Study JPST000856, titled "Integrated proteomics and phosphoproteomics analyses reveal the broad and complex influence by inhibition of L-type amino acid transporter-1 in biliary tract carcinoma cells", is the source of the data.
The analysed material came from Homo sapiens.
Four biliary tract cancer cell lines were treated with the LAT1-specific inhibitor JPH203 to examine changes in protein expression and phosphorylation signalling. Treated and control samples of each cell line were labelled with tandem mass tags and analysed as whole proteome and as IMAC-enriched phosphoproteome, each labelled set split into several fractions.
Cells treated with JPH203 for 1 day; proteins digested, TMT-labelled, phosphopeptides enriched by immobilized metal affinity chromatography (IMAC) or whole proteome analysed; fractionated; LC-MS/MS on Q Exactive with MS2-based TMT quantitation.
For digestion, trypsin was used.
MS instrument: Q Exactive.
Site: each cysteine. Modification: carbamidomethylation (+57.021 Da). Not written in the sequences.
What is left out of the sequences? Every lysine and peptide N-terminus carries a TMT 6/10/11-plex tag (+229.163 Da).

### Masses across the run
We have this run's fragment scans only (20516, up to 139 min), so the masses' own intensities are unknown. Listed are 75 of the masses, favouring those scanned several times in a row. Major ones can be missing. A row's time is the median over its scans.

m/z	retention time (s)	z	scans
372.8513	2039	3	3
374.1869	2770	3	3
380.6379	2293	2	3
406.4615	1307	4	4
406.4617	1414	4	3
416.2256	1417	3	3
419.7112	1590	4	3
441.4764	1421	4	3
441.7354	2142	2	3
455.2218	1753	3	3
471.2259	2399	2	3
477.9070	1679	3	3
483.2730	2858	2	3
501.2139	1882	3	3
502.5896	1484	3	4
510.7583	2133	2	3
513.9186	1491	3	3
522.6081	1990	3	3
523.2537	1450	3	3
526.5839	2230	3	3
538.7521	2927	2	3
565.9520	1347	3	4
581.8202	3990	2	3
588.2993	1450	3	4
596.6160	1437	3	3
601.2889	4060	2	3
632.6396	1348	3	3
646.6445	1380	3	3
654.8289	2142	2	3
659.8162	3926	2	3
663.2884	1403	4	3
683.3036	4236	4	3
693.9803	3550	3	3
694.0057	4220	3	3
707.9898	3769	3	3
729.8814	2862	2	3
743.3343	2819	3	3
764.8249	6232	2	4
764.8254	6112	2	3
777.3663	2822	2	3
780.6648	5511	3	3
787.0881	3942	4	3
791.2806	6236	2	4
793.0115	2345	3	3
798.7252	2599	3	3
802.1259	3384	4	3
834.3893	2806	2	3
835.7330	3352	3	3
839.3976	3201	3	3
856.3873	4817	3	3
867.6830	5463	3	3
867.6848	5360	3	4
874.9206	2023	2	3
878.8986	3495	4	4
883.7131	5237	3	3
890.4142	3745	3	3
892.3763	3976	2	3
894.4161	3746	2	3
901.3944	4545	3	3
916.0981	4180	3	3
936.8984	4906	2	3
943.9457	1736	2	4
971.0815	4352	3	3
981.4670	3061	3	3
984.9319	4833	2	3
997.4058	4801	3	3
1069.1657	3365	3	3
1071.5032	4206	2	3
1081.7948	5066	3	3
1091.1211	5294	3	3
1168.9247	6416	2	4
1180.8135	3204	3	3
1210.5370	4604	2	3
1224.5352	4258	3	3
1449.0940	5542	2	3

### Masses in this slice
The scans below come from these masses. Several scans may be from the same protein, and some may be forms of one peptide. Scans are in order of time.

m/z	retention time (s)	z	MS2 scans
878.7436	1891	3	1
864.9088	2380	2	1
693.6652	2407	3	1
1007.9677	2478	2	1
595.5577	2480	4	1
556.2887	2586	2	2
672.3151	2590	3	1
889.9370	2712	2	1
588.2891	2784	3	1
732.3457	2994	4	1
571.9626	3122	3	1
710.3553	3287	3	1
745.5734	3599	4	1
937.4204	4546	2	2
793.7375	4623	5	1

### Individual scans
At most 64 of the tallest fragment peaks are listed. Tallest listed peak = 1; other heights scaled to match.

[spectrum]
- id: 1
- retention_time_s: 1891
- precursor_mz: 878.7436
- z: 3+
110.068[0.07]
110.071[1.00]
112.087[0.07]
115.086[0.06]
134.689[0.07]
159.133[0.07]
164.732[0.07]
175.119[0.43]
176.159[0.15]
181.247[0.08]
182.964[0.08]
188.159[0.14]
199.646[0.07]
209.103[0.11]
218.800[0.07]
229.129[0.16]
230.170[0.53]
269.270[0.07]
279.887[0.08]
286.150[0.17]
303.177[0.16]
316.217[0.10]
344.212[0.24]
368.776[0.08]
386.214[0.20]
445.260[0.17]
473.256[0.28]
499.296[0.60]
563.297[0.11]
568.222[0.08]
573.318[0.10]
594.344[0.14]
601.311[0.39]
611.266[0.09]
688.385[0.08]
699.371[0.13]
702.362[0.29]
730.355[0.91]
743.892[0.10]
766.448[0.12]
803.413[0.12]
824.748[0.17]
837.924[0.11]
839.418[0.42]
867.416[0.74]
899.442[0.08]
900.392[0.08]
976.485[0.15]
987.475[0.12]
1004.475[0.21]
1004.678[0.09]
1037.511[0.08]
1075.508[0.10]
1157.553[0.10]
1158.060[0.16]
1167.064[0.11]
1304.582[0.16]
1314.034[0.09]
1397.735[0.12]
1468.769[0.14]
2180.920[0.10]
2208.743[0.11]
Fragment ions: 175.119 is y1 +R; 303.177 is y2 +Q; 563.297 is y4 +IM[+15.9949]; 344.212 is b1 +N; 473.256 is b2 +E; 601.311 is b3 +Q; 730.355 is b4 +E; 867.416 is b5 +H; 1004.475 is b6 +H; 1075.508 is b7 +A; 1304.582 is b10 +GGD; 286.150 is y2-NH3; 386.214 is y3-CH4SO; 499.296 is y4-CH4SO; 987.475 is b14-H3PO4(2+); 316.217 is a1; 445.260 is a2; 573.318 is a3; 702.362 is a4; 839.418 is a5; 976.485 is a6; 209.103 is int HA; 110.071 is imm H; 112.087 is imm R-NH3; 230.170 is whole tag
Proposed peptide: NEQEHHAGGDS[+79.9663]QKDIM[+15.9949]QR
Match confidence: secure
From: N-acetylgalactosaminyltransferase 7 (GALNT7, Q86SF2)

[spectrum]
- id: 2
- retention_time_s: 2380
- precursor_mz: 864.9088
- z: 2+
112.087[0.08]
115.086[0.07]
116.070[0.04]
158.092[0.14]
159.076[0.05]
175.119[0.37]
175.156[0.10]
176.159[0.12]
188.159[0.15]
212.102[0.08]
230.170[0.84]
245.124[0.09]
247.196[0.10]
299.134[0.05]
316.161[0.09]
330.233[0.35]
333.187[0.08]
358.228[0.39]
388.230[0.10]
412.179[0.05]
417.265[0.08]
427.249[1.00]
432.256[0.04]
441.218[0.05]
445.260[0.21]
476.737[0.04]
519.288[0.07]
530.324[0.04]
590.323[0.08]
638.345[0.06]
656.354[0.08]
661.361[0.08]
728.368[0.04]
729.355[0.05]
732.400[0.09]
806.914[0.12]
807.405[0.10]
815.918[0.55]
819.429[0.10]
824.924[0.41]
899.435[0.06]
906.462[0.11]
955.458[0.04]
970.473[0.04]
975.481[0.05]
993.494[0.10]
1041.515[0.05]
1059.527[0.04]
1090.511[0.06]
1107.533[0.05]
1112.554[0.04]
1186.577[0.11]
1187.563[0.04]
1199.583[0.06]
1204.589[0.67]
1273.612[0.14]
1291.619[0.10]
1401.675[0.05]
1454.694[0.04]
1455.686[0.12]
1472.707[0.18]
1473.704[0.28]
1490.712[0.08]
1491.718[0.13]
Fragment ions: 175.119 is y1 +R; 333.187 is y3 +AS; 432.256 is y4 +V; 519.288 is y5 +S; 590.323 is y6 +A; 661.361 is y7 +A; 732.400 is y8 +A; 819.429 is y9 +S; 906.462 is y10 +S; 993.494 is y11 +S; 1107.533 is y12 +N; 1204.589 is y13 +P; 358.228 is b1 +Q; 158.092 is y1-NH3; 245.124 is y2-NH3; 316.161 is y3-NH3; 975.481 is y11-H2O; 1090.511 is y12-NH3; 1186.577 is y13-H2O; 1187.563 is y13-NH3; 1273.612 is y14-H3PO4; 427.249 is b2-H3PO4; 638.345 is b4-H3PO4; 899.435 is b7-H3PO4; 970.473 is b8-H3PO4; 1041.515 is b9-H3PO4; 1112.554 is b10-H3PO4; 1199.583 is b11-H3PO4; 330.233 is a1; 815.918 is precursor-H3PO4(2+); 159.076 is int SA; 212.102 is int PN; 299.134 is int PNS; 112.087 is imm R-NH3; 230.170 is whole tag
Proposed peptide: QS[+79.9663]PNSSSAAASVASR
Match confidence: secure
From: Probable E3 ubiquitin-protein ligase IRF2BPL (IRF2BPL, Q9H1B7)

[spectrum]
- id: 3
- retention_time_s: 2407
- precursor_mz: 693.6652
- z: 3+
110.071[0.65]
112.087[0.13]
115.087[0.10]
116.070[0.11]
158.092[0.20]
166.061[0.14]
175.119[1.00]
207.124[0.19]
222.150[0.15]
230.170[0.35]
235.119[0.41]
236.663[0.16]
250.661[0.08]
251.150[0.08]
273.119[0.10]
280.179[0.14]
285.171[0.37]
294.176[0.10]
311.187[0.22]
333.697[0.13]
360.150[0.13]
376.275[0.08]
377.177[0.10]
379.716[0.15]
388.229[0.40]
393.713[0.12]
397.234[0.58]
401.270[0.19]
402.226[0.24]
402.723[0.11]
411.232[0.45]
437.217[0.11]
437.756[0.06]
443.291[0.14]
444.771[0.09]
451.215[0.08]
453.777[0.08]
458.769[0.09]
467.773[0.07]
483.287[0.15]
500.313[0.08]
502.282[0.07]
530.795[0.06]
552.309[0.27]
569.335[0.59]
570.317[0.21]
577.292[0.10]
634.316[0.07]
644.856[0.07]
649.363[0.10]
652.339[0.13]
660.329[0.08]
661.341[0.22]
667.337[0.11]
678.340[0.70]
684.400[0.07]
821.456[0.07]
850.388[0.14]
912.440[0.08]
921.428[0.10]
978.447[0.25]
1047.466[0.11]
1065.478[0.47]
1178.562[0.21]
Fragment ions: 175.119 is y1 +R; 377.177 is y3 +SD; 577.292 is y5 +SI; 678.340 is y6 +T; 850.388 is y8 +GD; 921.428 is y9 +A; 978.447 is y10 +G; 1065.478 is y11 +S; 1178.562 is y12 +L; 443.291 is b2 +GR; 222.150 is b2(2+); 500.313 is b3 +G; 250.661 is b3(2+); 451.215 is b6(2+) +S[+79.9663]PH; 158.092 is y1-NH3; 273.119 is y2-NH3; 360.150 is y3-NH3; 660.329 is y6-H2O; 1047.466 is y11-H2O; 483.287 is b3-NH3; 569.335 is b4-H3PO4; 285.171 is b4-H3PO4(2+); 333.697 is b5-H3PO4(2+); 402.226 is b6-H3PO4(2+); 458.769 is b7-H3PO4(2+); 502.282 is b8-H3PO4(2+); 530.795 is b9-H3PO4(2+); 652.339 is b12-H3PO4(2+); 207.124 is int PH-CO; 235.119 is int PH; 251.150 is int HL; 110.071 is imm H; 112.087 is imm R-NH3; 230.170 is whole tag
Proposed peptide: GRGS[+79.9663]PHLSGAGDTSISDR
Match confidence: secure
From: Coiled-coil domain-containing protein 9 (CCDC9, Q9Y3X0)

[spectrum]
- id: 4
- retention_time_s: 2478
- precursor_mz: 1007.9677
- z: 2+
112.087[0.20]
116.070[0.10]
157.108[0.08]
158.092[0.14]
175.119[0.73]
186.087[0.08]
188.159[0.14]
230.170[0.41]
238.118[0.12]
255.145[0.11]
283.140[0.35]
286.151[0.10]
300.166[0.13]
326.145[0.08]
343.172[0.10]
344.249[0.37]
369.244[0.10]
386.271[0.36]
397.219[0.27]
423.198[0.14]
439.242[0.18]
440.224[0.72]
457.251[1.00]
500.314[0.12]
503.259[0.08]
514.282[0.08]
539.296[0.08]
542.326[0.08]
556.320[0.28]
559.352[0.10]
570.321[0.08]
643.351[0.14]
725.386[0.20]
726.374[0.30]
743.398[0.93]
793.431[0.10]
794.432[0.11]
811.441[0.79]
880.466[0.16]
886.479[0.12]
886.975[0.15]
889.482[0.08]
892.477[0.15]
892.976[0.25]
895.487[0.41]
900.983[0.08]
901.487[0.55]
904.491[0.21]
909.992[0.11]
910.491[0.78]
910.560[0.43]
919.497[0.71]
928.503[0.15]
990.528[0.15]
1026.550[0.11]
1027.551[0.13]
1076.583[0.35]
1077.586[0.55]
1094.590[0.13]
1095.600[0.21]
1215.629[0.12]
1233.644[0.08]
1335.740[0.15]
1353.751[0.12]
Fragment ions: 175.119 is y1 +R; 457.251 is y4 +PGQ; 556.320 is y5 +V; 643.351 is y6 +S; 811.441 is y8 +PA; 386.271 is b1 +R; 500.314 is b2 +N; 157.108 is y1-H2O; 158.092 is y1-NH3; 286.151 is y2-NH3; 343.172 is y3-NH3; 439.242 is y4-H2O; 440.224 is y4-NH3; 539.296 is y5-NH3; 793.431 is y8-H2O; 397.219 is y8-H2O(2+); 880.466 is y9-H3PO4; 1076.583 is y11-H3PO4; 570.321 is b3-NH3; 743.398 is b5-H3PO4; 559.352 is a3; 186.087 is int GQ; 283.140 is int PGQ; 112.087 is imm R-NH3; 230.170 is whole tag
Proposed peptide: RNSSS[+79.9663]PVS[+79.9663]PASVPGQR
Match confidence: favoured
Not ruled out: RNSS[+79.9663]SPVS[+79.9663]PASVPGQR, outside chance
From: Probable E3 ubiquitin-protein ligase IRF2BPL (IRF2BPL, Q9H1B7)

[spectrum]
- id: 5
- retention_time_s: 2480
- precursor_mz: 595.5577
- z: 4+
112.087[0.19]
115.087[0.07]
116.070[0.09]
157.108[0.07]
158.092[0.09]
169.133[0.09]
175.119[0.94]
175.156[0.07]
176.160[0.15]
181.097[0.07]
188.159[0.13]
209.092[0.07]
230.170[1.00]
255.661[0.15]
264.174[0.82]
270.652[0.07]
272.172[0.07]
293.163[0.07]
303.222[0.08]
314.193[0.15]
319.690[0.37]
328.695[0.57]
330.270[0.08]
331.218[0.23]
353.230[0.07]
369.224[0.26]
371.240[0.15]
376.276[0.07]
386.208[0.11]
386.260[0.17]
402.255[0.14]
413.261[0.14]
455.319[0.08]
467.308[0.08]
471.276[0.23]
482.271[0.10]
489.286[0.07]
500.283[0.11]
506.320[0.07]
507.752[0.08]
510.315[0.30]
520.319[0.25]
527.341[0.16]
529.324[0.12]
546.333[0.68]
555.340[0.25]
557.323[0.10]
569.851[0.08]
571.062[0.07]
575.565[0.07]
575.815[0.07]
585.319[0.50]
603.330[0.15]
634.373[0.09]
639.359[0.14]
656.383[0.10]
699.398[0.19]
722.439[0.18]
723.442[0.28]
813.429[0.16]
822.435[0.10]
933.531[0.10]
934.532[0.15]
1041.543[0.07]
Fragment ions: 175.119 is y1 +R; 371.240 is y3 +PV; 500.283 is y4 +E; 157.108 is y1-H2O; 158.092 is y1-NH3; 353.230 is y3-H2O; 482.271 is y4-H2O; 314.193 is b4-H3PO4(2+); 571.062 is precursor-H3PO4(4+); 112.087 is imm R-NH3; 230.170 is whole tag
Proposed peptide: RTAS[+79.9663]NPKVENEDEPVR
Match confidence: favoured
Not ruled out: RT[+79.9663]ASNPKVENEDEPVR, outside chance
From: Isoform 2 of Phosphatidylinositol 4-kinase beta (PI4KB, Q9UBF8-2)

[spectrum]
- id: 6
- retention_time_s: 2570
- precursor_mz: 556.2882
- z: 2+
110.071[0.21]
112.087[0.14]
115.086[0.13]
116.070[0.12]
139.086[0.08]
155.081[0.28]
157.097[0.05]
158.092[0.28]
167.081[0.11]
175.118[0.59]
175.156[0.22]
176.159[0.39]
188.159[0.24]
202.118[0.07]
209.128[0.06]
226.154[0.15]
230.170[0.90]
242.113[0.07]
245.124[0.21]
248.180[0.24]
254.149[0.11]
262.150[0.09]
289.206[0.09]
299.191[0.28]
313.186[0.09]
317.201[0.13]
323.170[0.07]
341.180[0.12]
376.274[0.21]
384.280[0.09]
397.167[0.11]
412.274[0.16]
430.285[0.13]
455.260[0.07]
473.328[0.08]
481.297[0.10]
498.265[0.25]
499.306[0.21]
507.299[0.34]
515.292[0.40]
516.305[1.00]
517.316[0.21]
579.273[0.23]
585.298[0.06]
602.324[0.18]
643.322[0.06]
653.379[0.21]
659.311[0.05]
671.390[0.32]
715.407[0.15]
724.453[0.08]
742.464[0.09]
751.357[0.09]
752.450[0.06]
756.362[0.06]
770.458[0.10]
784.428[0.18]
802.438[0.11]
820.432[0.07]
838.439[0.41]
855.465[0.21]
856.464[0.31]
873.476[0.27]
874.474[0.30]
Fragment ions: 175.118 is y1 +R; 262.150 is y2 +S; 515.292 is y5 +PGV; 602.324 is y6 +S; 715.407 is y7 +L; 397.167 is b1 +S[+79.9663]; 751.357 is b5; 158.092 is y1-NH3; 245.124 is y2-NH3; 498.265 is y5-NH3; 585.298 is y6-NH3; 412.274 is b2-H3PO4; 499.306 is b3-H3PO4; 579.273 is b3-H2O; 653.379 is b5-H3PO4; 752.450 is b6-H3PO4; 507.299 is precursor-H3PO4(2+); 242.113 is int SPG; 254.149 is int PGV; 341.180 is int SPGV; 112.087 is imm R-NH3; 230.170 is whole tag
Proposed peptide: S[+79.9663]LSPGVSR
Match confidence: secure
From: Apoptotic chromatin condensation inducer in the nucleus (ACIN1, Q9UKV3)

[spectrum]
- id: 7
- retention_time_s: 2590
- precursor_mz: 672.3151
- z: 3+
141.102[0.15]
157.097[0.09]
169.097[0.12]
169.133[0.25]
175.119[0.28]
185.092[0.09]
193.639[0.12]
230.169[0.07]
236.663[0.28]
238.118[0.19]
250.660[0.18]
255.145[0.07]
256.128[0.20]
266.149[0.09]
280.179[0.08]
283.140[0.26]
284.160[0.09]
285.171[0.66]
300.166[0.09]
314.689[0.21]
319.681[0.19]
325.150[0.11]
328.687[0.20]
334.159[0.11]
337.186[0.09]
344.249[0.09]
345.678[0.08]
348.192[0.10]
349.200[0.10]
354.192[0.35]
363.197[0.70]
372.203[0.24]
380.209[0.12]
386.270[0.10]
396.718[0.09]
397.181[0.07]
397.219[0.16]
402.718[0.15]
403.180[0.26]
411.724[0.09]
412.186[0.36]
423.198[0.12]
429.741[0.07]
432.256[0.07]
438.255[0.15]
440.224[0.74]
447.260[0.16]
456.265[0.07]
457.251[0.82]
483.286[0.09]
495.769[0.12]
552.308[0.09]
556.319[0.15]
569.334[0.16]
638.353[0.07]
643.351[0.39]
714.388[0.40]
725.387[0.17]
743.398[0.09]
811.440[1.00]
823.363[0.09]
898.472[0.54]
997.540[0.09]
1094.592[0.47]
Fragment ions: 175.119 is y1 +R; 457.251 is y4 +PGQ; 556.319 is y5 +V; 643.351 is y6 +S; 714.388 is y7 +A; 811.440 is y8 +P; 898.472 is y9 +S; 997.540 is y10 +V; 1094.592 is y11 +P; 386.270 is b1 +R; 193.639 is b1(2+); 250.660 is b2(2+) +N; 334.159 is b3(2+) +S[+79.9663]; 440.224 is y4-NH3; 397.219 is y8-H2O(2+); 483.286 is b2-NH3; 569.334 is b3-H3PO4; 285.171 is b3-H3PO4(2+); 328.687 is b4-H3PO4(2+); 823.363 is b5-H3PO4; 412.186 is b5-H3PO4(2+); 141.102 is int PA-CO; 157.097 is int SP-CO; 169.097 is int PA; 185.092 is int SP; 238.118 is int SPA-H2O; 256.128 is int SPA; 266.149 is int PVS-H2O; 283.140 is int PGQ; 284.160 is int PVS; 230.169 is whole tag
Proposed peptide: RNS[+79.9663]SS[+79.9663]PVSPASVPGQR
Match confidence: secure
From: Probable E3 ubiquitin-protein ligase IRF2BPL (IRF2BPL, Q9H1B7)

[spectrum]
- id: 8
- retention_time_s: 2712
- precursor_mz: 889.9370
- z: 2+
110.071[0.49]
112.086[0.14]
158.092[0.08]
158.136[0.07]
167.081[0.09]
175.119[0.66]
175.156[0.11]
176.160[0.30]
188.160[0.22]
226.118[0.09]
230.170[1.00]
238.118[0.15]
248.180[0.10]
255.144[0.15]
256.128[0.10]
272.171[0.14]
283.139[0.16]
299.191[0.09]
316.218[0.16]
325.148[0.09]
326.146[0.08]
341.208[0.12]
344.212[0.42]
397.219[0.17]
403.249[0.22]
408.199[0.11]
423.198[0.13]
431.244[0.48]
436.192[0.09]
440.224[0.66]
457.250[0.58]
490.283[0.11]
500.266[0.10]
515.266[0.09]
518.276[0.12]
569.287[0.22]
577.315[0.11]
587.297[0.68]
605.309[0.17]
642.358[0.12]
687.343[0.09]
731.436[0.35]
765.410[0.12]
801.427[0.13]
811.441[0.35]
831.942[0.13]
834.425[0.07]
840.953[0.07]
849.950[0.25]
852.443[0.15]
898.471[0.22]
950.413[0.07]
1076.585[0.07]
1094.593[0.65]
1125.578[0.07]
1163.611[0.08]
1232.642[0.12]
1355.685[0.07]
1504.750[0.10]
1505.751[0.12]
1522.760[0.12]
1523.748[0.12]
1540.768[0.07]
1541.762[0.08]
Relative to scan 7, the neutral mass is about 236.06 Da lighter. Recurring here: that scan's y1, y4, y8, y9 and y11.
Fragment ions: 175.119 is y1 +R; 457.250 is y4 +PGQ; 811.441 is y8; 898.471 is y9 +S; 1094.593 is y11 +PV; 344.212 is b1 +N; 431.244 is b2 +S; 518.276 is b3 +S; 158.092 is y1-NH3; 440.224 is y4-NH3; 397.219 is y8-H2O(2+); 1076.585 is y11-H2O; 1163.611 is y12-H3PO4; 500.266 is b3-H2O; 587.297 is b4-H3PO4; 950.413 is b7-H2O; 1125.578 is b10-H3PO4; 316.218 is a1; 403.249 is a2; 490.283 is a3; 840.953 is precursor-H3PO4(2+); 238.118 is int SPA-H2O; 256.128 is int SPA; 283.139 is int PGQ; 112.086 is imm R-NH3; 230.170 is whole tag
Proposed peptide: NSSS[+79.9663]PVSPASVPGQR
Match confidence: probable
Not ruled out: NSSSPVS[+79.9663]PASVPGQR, outside chance
From: Probable E3 ubiquitin-protein ligase IRF2BPL (IRF2BPL, Q9H1B7)

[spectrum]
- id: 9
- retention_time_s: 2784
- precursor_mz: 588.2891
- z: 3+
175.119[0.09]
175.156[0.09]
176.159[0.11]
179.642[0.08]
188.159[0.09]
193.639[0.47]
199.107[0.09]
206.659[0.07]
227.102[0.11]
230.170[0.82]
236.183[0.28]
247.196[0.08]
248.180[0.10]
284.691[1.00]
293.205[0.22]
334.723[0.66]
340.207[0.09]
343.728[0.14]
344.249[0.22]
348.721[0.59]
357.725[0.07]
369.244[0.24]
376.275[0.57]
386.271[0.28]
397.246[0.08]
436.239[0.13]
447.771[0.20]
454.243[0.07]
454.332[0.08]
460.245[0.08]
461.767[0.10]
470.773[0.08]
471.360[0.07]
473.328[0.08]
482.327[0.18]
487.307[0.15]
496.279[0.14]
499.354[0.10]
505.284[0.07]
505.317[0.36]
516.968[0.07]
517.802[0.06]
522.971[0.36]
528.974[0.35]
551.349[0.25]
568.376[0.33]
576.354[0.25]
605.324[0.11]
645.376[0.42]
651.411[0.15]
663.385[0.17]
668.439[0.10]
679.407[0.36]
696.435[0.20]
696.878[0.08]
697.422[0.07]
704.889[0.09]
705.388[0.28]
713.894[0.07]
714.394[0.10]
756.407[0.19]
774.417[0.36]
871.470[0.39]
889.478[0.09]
Fragment ions: 376.275 is y1 +K; 505.317 is y2 +E; 576.354 is y3 +A; 386.271 is b1 +R; 193.639 is b1(2+); 499.354 is b2 +L; 487.307 is y2-H2O; 645.376 is y4-H3PO4; 774.417 is y5-H3PO4; 871.470 is y6-H3PO4; 436.239 is y6-H3PO4(2+); 482.327 is b2-NH3; 568.376 is b3-H3PO4; 284.691 is b3-H3PO4(2+); 696.435 is b4-H3PO4; 348.721 is b4-H3PO4(2+); 397.246 is b5-H3PO4(2+); 461.767 is b6-H3PO4(2+); 471.360 is a2; 199.107 is int PE-CO; 227.102 is int PE; 230.170 is whole tag
Proposed peptide: RLS[+79.9663]QPES[+79.9663]AEK
Match confidence: secure
From: Apoptotic chromatin condensation inducer in the nucleus (ACIN1, Q9UKV3)

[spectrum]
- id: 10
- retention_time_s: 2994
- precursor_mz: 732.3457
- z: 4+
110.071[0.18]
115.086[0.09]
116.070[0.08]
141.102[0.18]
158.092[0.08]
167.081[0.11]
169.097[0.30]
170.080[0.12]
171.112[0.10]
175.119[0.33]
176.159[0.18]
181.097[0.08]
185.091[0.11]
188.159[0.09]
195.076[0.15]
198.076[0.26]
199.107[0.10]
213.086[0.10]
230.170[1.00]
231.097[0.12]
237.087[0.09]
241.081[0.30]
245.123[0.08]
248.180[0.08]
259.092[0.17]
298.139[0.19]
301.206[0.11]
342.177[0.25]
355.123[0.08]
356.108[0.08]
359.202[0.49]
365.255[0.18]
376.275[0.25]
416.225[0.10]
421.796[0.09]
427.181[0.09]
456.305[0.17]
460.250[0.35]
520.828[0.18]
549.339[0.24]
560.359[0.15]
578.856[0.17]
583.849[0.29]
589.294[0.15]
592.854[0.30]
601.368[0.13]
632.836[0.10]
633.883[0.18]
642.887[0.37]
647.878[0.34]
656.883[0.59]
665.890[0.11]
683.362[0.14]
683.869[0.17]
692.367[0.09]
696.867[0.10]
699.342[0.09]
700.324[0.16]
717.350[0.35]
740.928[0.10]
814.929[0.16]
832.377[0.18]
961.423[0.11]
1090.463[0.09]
Fragment ions: 175.119 is y1 +R; 359.202 is y3 +PS; 460.250 is y4 +T; 589.294 is y5 +E; 717.350 is y6 +Q; 832.377 is y7 +D; 961.423 is y8 +E; 1090.463 is y9 +E; 301.206 is b1 +A; 365.255 is b3(2+) +AK; 421.796 is b4(2+) +L; 158.092 is y1-NH3; 245.123 is y2-NH3; 342.177 is y3-NH3; 699.342 is y6-H2O; 700.324 is y6-NH3; 456.305 is b5-H3PO4(2+); 520.828 is b6-H3PO4(2+); 549.339 is b7-H3PO4(2+); 592.854 is b8-H3PO4(2+); 632.836 is b8-H2O(2+); 656.883 is b9-H3PO4(2+); 696.867 is b9-H2O(2+); 740.928 is b11-H3PO4(2+); 141.102 is int PA-CO; 167.081 is int PS-H2O; 169.097 is int PA; 171.112 is int TP-CO; 181.097 is int TP-H2O; 185.091 is int PS; 199.107 is int TP; 213.086 is int ET-H2O; 231.097 is int ET; 241.081 is int EE-H2O; 259.092 is int EE; 298.139 is int PAE; 427.181 is int PAEE; 230.170 is whole tag
Proposed peptide: AAKLS[+79.9663]EGSQPAEEEEDQETPSR
Match confidence: secure
From: Apoptotic chromatin condensation inducer in the nucleus (ACIN1, Q9UKV3)

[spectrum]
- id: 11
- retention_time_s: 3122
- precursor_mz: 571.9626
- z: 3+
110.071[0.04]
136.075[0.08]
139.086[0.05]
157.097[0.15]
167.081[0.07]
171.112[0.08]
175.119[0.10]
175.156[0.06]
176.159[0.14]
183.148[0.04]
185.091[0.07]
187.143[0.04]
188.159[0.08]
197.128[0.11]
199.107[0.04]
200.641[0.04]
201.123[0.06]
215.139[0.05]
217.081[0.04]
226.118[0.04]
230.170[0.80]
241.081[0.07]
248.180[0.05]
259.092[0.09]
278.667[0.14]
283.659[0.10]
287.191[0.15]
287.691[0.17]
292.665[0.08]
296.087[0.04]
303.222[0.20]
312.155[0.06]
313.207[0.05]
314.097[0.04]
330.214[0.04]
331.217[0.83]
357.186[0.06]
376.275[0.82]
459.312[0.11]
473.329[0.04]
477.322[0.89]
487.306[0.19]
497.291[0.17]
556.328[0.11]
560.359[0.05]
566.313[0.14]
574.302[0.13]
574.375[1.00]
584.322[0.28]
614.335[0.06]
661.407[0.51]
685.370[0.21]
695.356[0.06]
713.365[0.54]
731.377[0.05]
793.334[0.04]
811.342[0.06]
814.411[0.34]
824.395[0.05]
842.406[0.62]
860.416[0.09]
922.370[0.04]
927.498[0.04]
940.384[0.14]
Fragment ions: 376.275 is y1 +K; 477.322 is y2 +T; 574.375 is y3 +P; 287.691 is y3(2+); 661.407 is y4 +S; 331.217 is b1 +T; 811.342 is b5; 940.384 is b6 +E; 459.312 is y2-H2O; 497.291 is b3-H3PO4; 584.322 is b4-H3PO4; 713.365 is b5-H3PO4; 793.334 is b5-H2O; 842.406 is b6-H3PO4; 922.370 is b6-H2O; 303.222 is a1; 157.097 is int SP-CO; 167.081 is int SP-H2O; 171.112 is int PT-CO; 185.091 is int SP; 199.107 is int PT; 201.123 is int IS; 217.081 is int SE; 241.081 is int EE-H2O; 259.092 is int EE; 230.170 is whole tag
Proposed peptide: TPS[+79.9663]SEEISPTK
Match confidence: favoured
Not ruled out: TPSS[+79.9663]EEISPTK, outside chance
From: RalA-binding protein 1 (RALBP1, Q15311)

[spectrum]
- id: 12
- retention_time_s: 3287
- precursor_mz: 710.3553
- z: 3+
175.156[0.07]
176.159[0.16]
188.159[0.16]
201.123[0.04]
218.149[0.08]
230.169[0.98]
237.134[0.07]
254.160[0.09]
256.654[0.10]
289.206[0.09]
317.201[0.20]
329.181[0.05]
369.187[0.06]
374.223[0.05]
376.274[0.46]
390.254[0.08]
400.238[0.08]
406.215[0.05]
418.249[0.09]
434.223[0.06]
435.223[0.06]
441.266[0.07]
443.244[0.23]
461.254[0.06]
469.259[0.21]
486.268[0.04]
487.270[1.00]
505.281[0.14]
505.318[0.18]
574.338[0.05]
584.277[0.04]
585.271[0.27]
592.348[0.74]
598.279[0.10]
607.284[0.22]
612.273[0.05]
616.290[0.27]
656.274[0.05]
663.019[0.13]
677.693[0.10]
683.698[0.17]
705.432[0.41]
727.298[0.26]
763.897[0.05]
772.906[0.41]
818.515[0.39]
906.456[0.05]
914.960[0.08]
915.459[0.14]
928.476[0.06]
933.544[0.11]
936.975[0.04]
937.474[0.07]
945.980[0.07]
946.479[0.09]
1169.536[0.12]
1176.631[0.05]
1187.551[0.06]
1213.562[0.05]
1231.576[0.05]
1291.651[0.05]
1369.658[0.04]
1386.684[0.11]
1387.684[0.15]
Fragment ions: nothing assigned
Proposed peptide: no peptide assigned

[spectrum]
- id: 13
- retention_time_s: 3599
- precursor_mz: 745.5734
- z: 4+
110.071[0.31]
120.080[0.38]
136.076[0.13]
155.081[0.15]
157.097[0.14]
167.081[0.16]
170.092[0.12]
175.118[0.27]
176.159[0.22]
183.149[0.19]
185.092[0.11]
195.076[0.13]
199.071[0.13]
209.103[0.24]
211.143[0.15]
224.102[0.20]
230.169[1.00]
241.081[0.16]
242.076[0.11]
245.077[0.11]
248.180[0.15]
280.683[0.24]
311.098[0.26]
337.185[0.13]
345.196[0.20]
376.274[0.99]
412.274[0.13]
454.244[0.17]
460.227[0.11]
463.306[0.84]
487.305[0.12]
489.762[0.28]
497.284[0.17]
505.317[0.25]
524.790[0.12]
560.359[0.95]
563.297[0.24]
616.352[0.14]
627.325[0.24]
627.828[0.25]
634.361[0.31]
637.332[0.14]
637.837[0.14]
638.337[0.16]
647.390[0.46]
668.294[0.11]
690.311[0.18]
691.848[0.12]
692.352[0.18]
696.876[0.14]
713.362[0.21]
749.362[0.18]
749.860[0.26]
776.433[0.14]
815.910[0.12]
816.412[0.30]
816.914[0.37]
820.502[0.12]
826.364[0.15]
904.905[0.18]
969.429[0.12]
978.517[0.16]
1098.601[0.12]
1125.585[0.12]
Fragment ions: 376.274 is y1 +K; 463.306 is y2 +S; 560.359 is y3 +P; 280.683 is y3(2+); 647.390 is y4 +S; 776.433 is y5 +E; 454.244 is b6(2+); 978.517 is b7 +A; 489.762 is b7(2+); 1125.585 is b8 +F; 563.297 is b8(2+); 627.325 is b9(2+) +Q; 691.848 is b10(2+) +E; 749.362 is b11(2+) +D; 120.080 is imm F; 136.076 is imm Y; 230.169 is whole tag; 627.828 is b9(2+)+i; 692.352 is b10(2+)+i; 749.860 is b11(2+)+i
Proposed peptide: RTEGYAAFQEDS[+79.9663]S[+79.9663]GDEAESPSK
Match confidence: secure
From: RalA-binding protein 1 (RALBP1, Q15311)

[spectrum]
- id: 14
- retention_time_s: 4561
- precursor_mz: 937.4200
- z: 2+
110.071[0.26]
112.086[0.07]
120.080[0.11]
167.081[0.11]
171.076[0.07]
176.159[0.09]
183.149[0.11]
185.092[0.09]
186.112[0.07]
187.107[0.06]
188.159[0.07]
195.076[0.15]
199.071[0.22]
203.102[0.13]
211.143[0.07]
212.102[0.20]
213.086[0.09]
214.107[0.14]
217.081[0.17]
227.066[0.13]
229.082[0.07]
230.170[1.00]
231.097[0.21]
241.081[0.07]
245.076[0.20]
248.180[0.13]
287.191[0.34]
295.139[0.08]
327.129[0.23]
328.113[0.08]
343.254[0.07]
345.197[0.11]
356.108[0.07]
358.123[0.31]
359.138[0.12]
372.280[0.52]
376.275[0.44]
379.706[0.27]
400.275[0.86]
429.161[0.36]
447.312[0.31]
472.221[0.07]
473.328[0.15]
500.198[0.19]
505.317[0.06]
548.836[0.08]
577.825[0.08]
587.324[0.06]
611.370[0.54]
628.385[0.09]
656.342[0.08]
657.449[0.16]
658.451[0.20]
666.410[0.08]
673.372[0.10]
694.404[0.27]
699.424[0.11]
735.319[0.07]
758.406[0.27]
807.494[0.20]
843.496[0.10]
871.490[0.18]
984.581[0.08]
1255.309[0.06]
Fragment ions: 287.191 is b1 +G; 400.275 is b2 +I; 611.370 is b4 +PN; 758.406 is b5 +M[+15.9949]; 871.490 is b6 +L; 984.581 is b7 +L; 217.081 is y2-H2O; 694.404 is b5-CH4SO; 807.494 is b6-CH4SO; 372.280 is a2; 843.496 is a6; 359.138 is int PNM[+15.9949]; 472.221 is int IPNM[+15.9949]; 230.170 is whole tag
Proposed peptide: GIPNM[+15.9949]LLS[+79.9663]EEETES
Match confidence: probable
From: Multifunctional methyltransferase subunit TRM112-like protein (TRMT112, Q9UI30)

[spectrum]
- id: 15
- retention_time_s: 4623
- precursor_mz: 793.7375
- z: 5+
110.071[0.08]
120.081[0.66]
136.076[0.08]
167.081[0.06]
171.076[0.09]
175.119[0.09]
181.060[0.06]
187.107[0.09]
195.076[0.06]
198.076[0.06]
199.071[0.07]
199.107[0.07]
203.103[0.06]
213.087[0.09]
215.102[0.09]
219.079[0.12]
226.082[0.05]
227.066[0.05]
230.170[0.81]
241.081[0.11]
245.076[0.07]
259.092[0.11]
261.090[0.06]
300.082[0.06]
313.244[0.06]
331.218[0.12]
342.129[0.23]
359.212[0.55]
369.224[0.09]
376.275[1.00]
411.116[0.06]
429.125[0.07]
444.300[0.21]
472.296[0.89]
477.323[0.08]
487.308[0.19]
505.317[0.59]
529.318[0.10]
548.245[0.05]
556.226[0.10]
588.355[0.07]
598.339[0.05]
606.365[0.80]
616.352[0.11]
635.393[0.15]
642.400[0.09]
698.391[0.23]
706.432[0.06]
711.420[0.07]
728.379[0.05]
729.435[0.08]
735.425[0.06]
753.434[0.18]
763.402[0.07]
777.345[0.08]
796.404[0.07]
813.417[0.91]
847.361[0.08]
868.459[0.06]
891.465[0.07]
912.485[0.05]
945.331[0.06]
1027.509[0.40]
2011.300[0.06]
Fragment ions: 376.275 is y1 +K; 505.317 is y2 +E; 606.365 is y3 +T; 753.434 is y4 +F; 868.459 is y5 +D; 359.212 is b1 +E; 472.296 is b2 +I; 698.391 is b4 +PE; 813.417 is b5 +D; 912.485 is b6 +V; 1027.509 is b7 +D; 487.308 is y2-H2O; 588.355 is y3-H2O; 735.425 is y4-H2O; 331.218 is a1; 444.300 is a2; 187.107 is int DV-CO; 215.102 is int DV; 227.066 is int ED-H2O; 241.081 is int EE-H2O; 245.076 is int ED; 259.092 is int EE; 261.090 is int ME; 342.129 is int PED; 556.226 is int PEDVD; 598.339 is int EEK-H2O; 616.352 is int EEK; 120.081 is imm F; 230.170 is whole tag
Proposed peptide: EIPEDVDMEEEKES[+79.9663]EDS[+79.9663]DEENDFTEK
Match confidence: probable
From: WD repeat-containing protein 75 (WDR75, Q8IWA0)

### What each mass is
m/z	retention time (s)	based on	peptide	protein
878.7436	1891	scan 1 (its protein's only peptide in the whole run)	NEQEHHAGGDS[+79.9663]QKDIM[+15.9949]QR	GALNT7 (rests on one peptide)
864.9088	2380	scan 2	QS[+79.9663]PNSSSAAASVASR	IRF2BPL
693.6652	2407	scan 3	GRGS[+79.9663]PHLSGAGDTSISDR	CCDC9
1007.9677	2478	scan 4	RNSSS[+79.9663]PVS[+79.9663]PASVPGQR (site uncertain)	IRF2BPL
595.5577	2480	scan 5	RTAS[+79.9663]NPKVENEDEPVR (site uncertain)	PI4KB
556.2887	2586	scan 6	S[+79.9663]LSPGVSR	ACIN1
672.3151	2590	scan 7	RNS[+79.9663]SS[+79.9663]PVSPASVPGQR	IRF2BPL
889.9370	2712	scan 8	NSSS[+79.9663]PVSPASVPGQR (site uncertain)	IRF2BPL
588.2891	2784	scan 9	RLS[+79.9663]QPES[+79.9663]AEK	ACIN1
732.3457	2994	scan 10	AAKLS[+79.9663]EGSQPAEEEEDQETPSR	ACIN1
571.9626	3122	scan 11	TPS[+79.9663]SEEISPTK (site uncertain)	RALBP1
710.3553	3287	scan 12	unassigned	-
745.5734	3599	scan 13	RTEGYAAFQEDS[+79.9663]S[+79.9663]GDEAESPSK	RALBP1
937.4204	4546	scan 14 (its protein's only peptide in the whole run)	GIPNM[+15.9949]LLS[+79.9663]EEETES	TRMT112 (rests on one peptide)
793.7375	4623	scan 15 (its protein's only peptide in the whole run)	EIPEDVDMEEEKES[+79.9663]EDS[+79.9663]DEENDFTEK	WDR75 (rests on one peptide)

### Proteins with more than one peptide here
- Scans 2, 4, 7 and 8: 3 peptides of Probable E3 ubiquitin-protein ligase IRF2BPL (IRF2BPL, Q9H1B7). These scans cover residues 214-228 and 655-670 of its 796 residues.
- Scans 6, 9 and 10: 3 peptides of Apoptotic chromatin condensation inducer in the nucleus (ACIN1, Q9UKV3). These scans cover residues 236-257, 655-662 and 708-717 of its 1341 residues.
- Scans 11 and 13: 2 peptides of RalA-binding protein 1 (RALBP1, Q15311). These scans cover residues 27-37 and 81-102 of its 655 residues.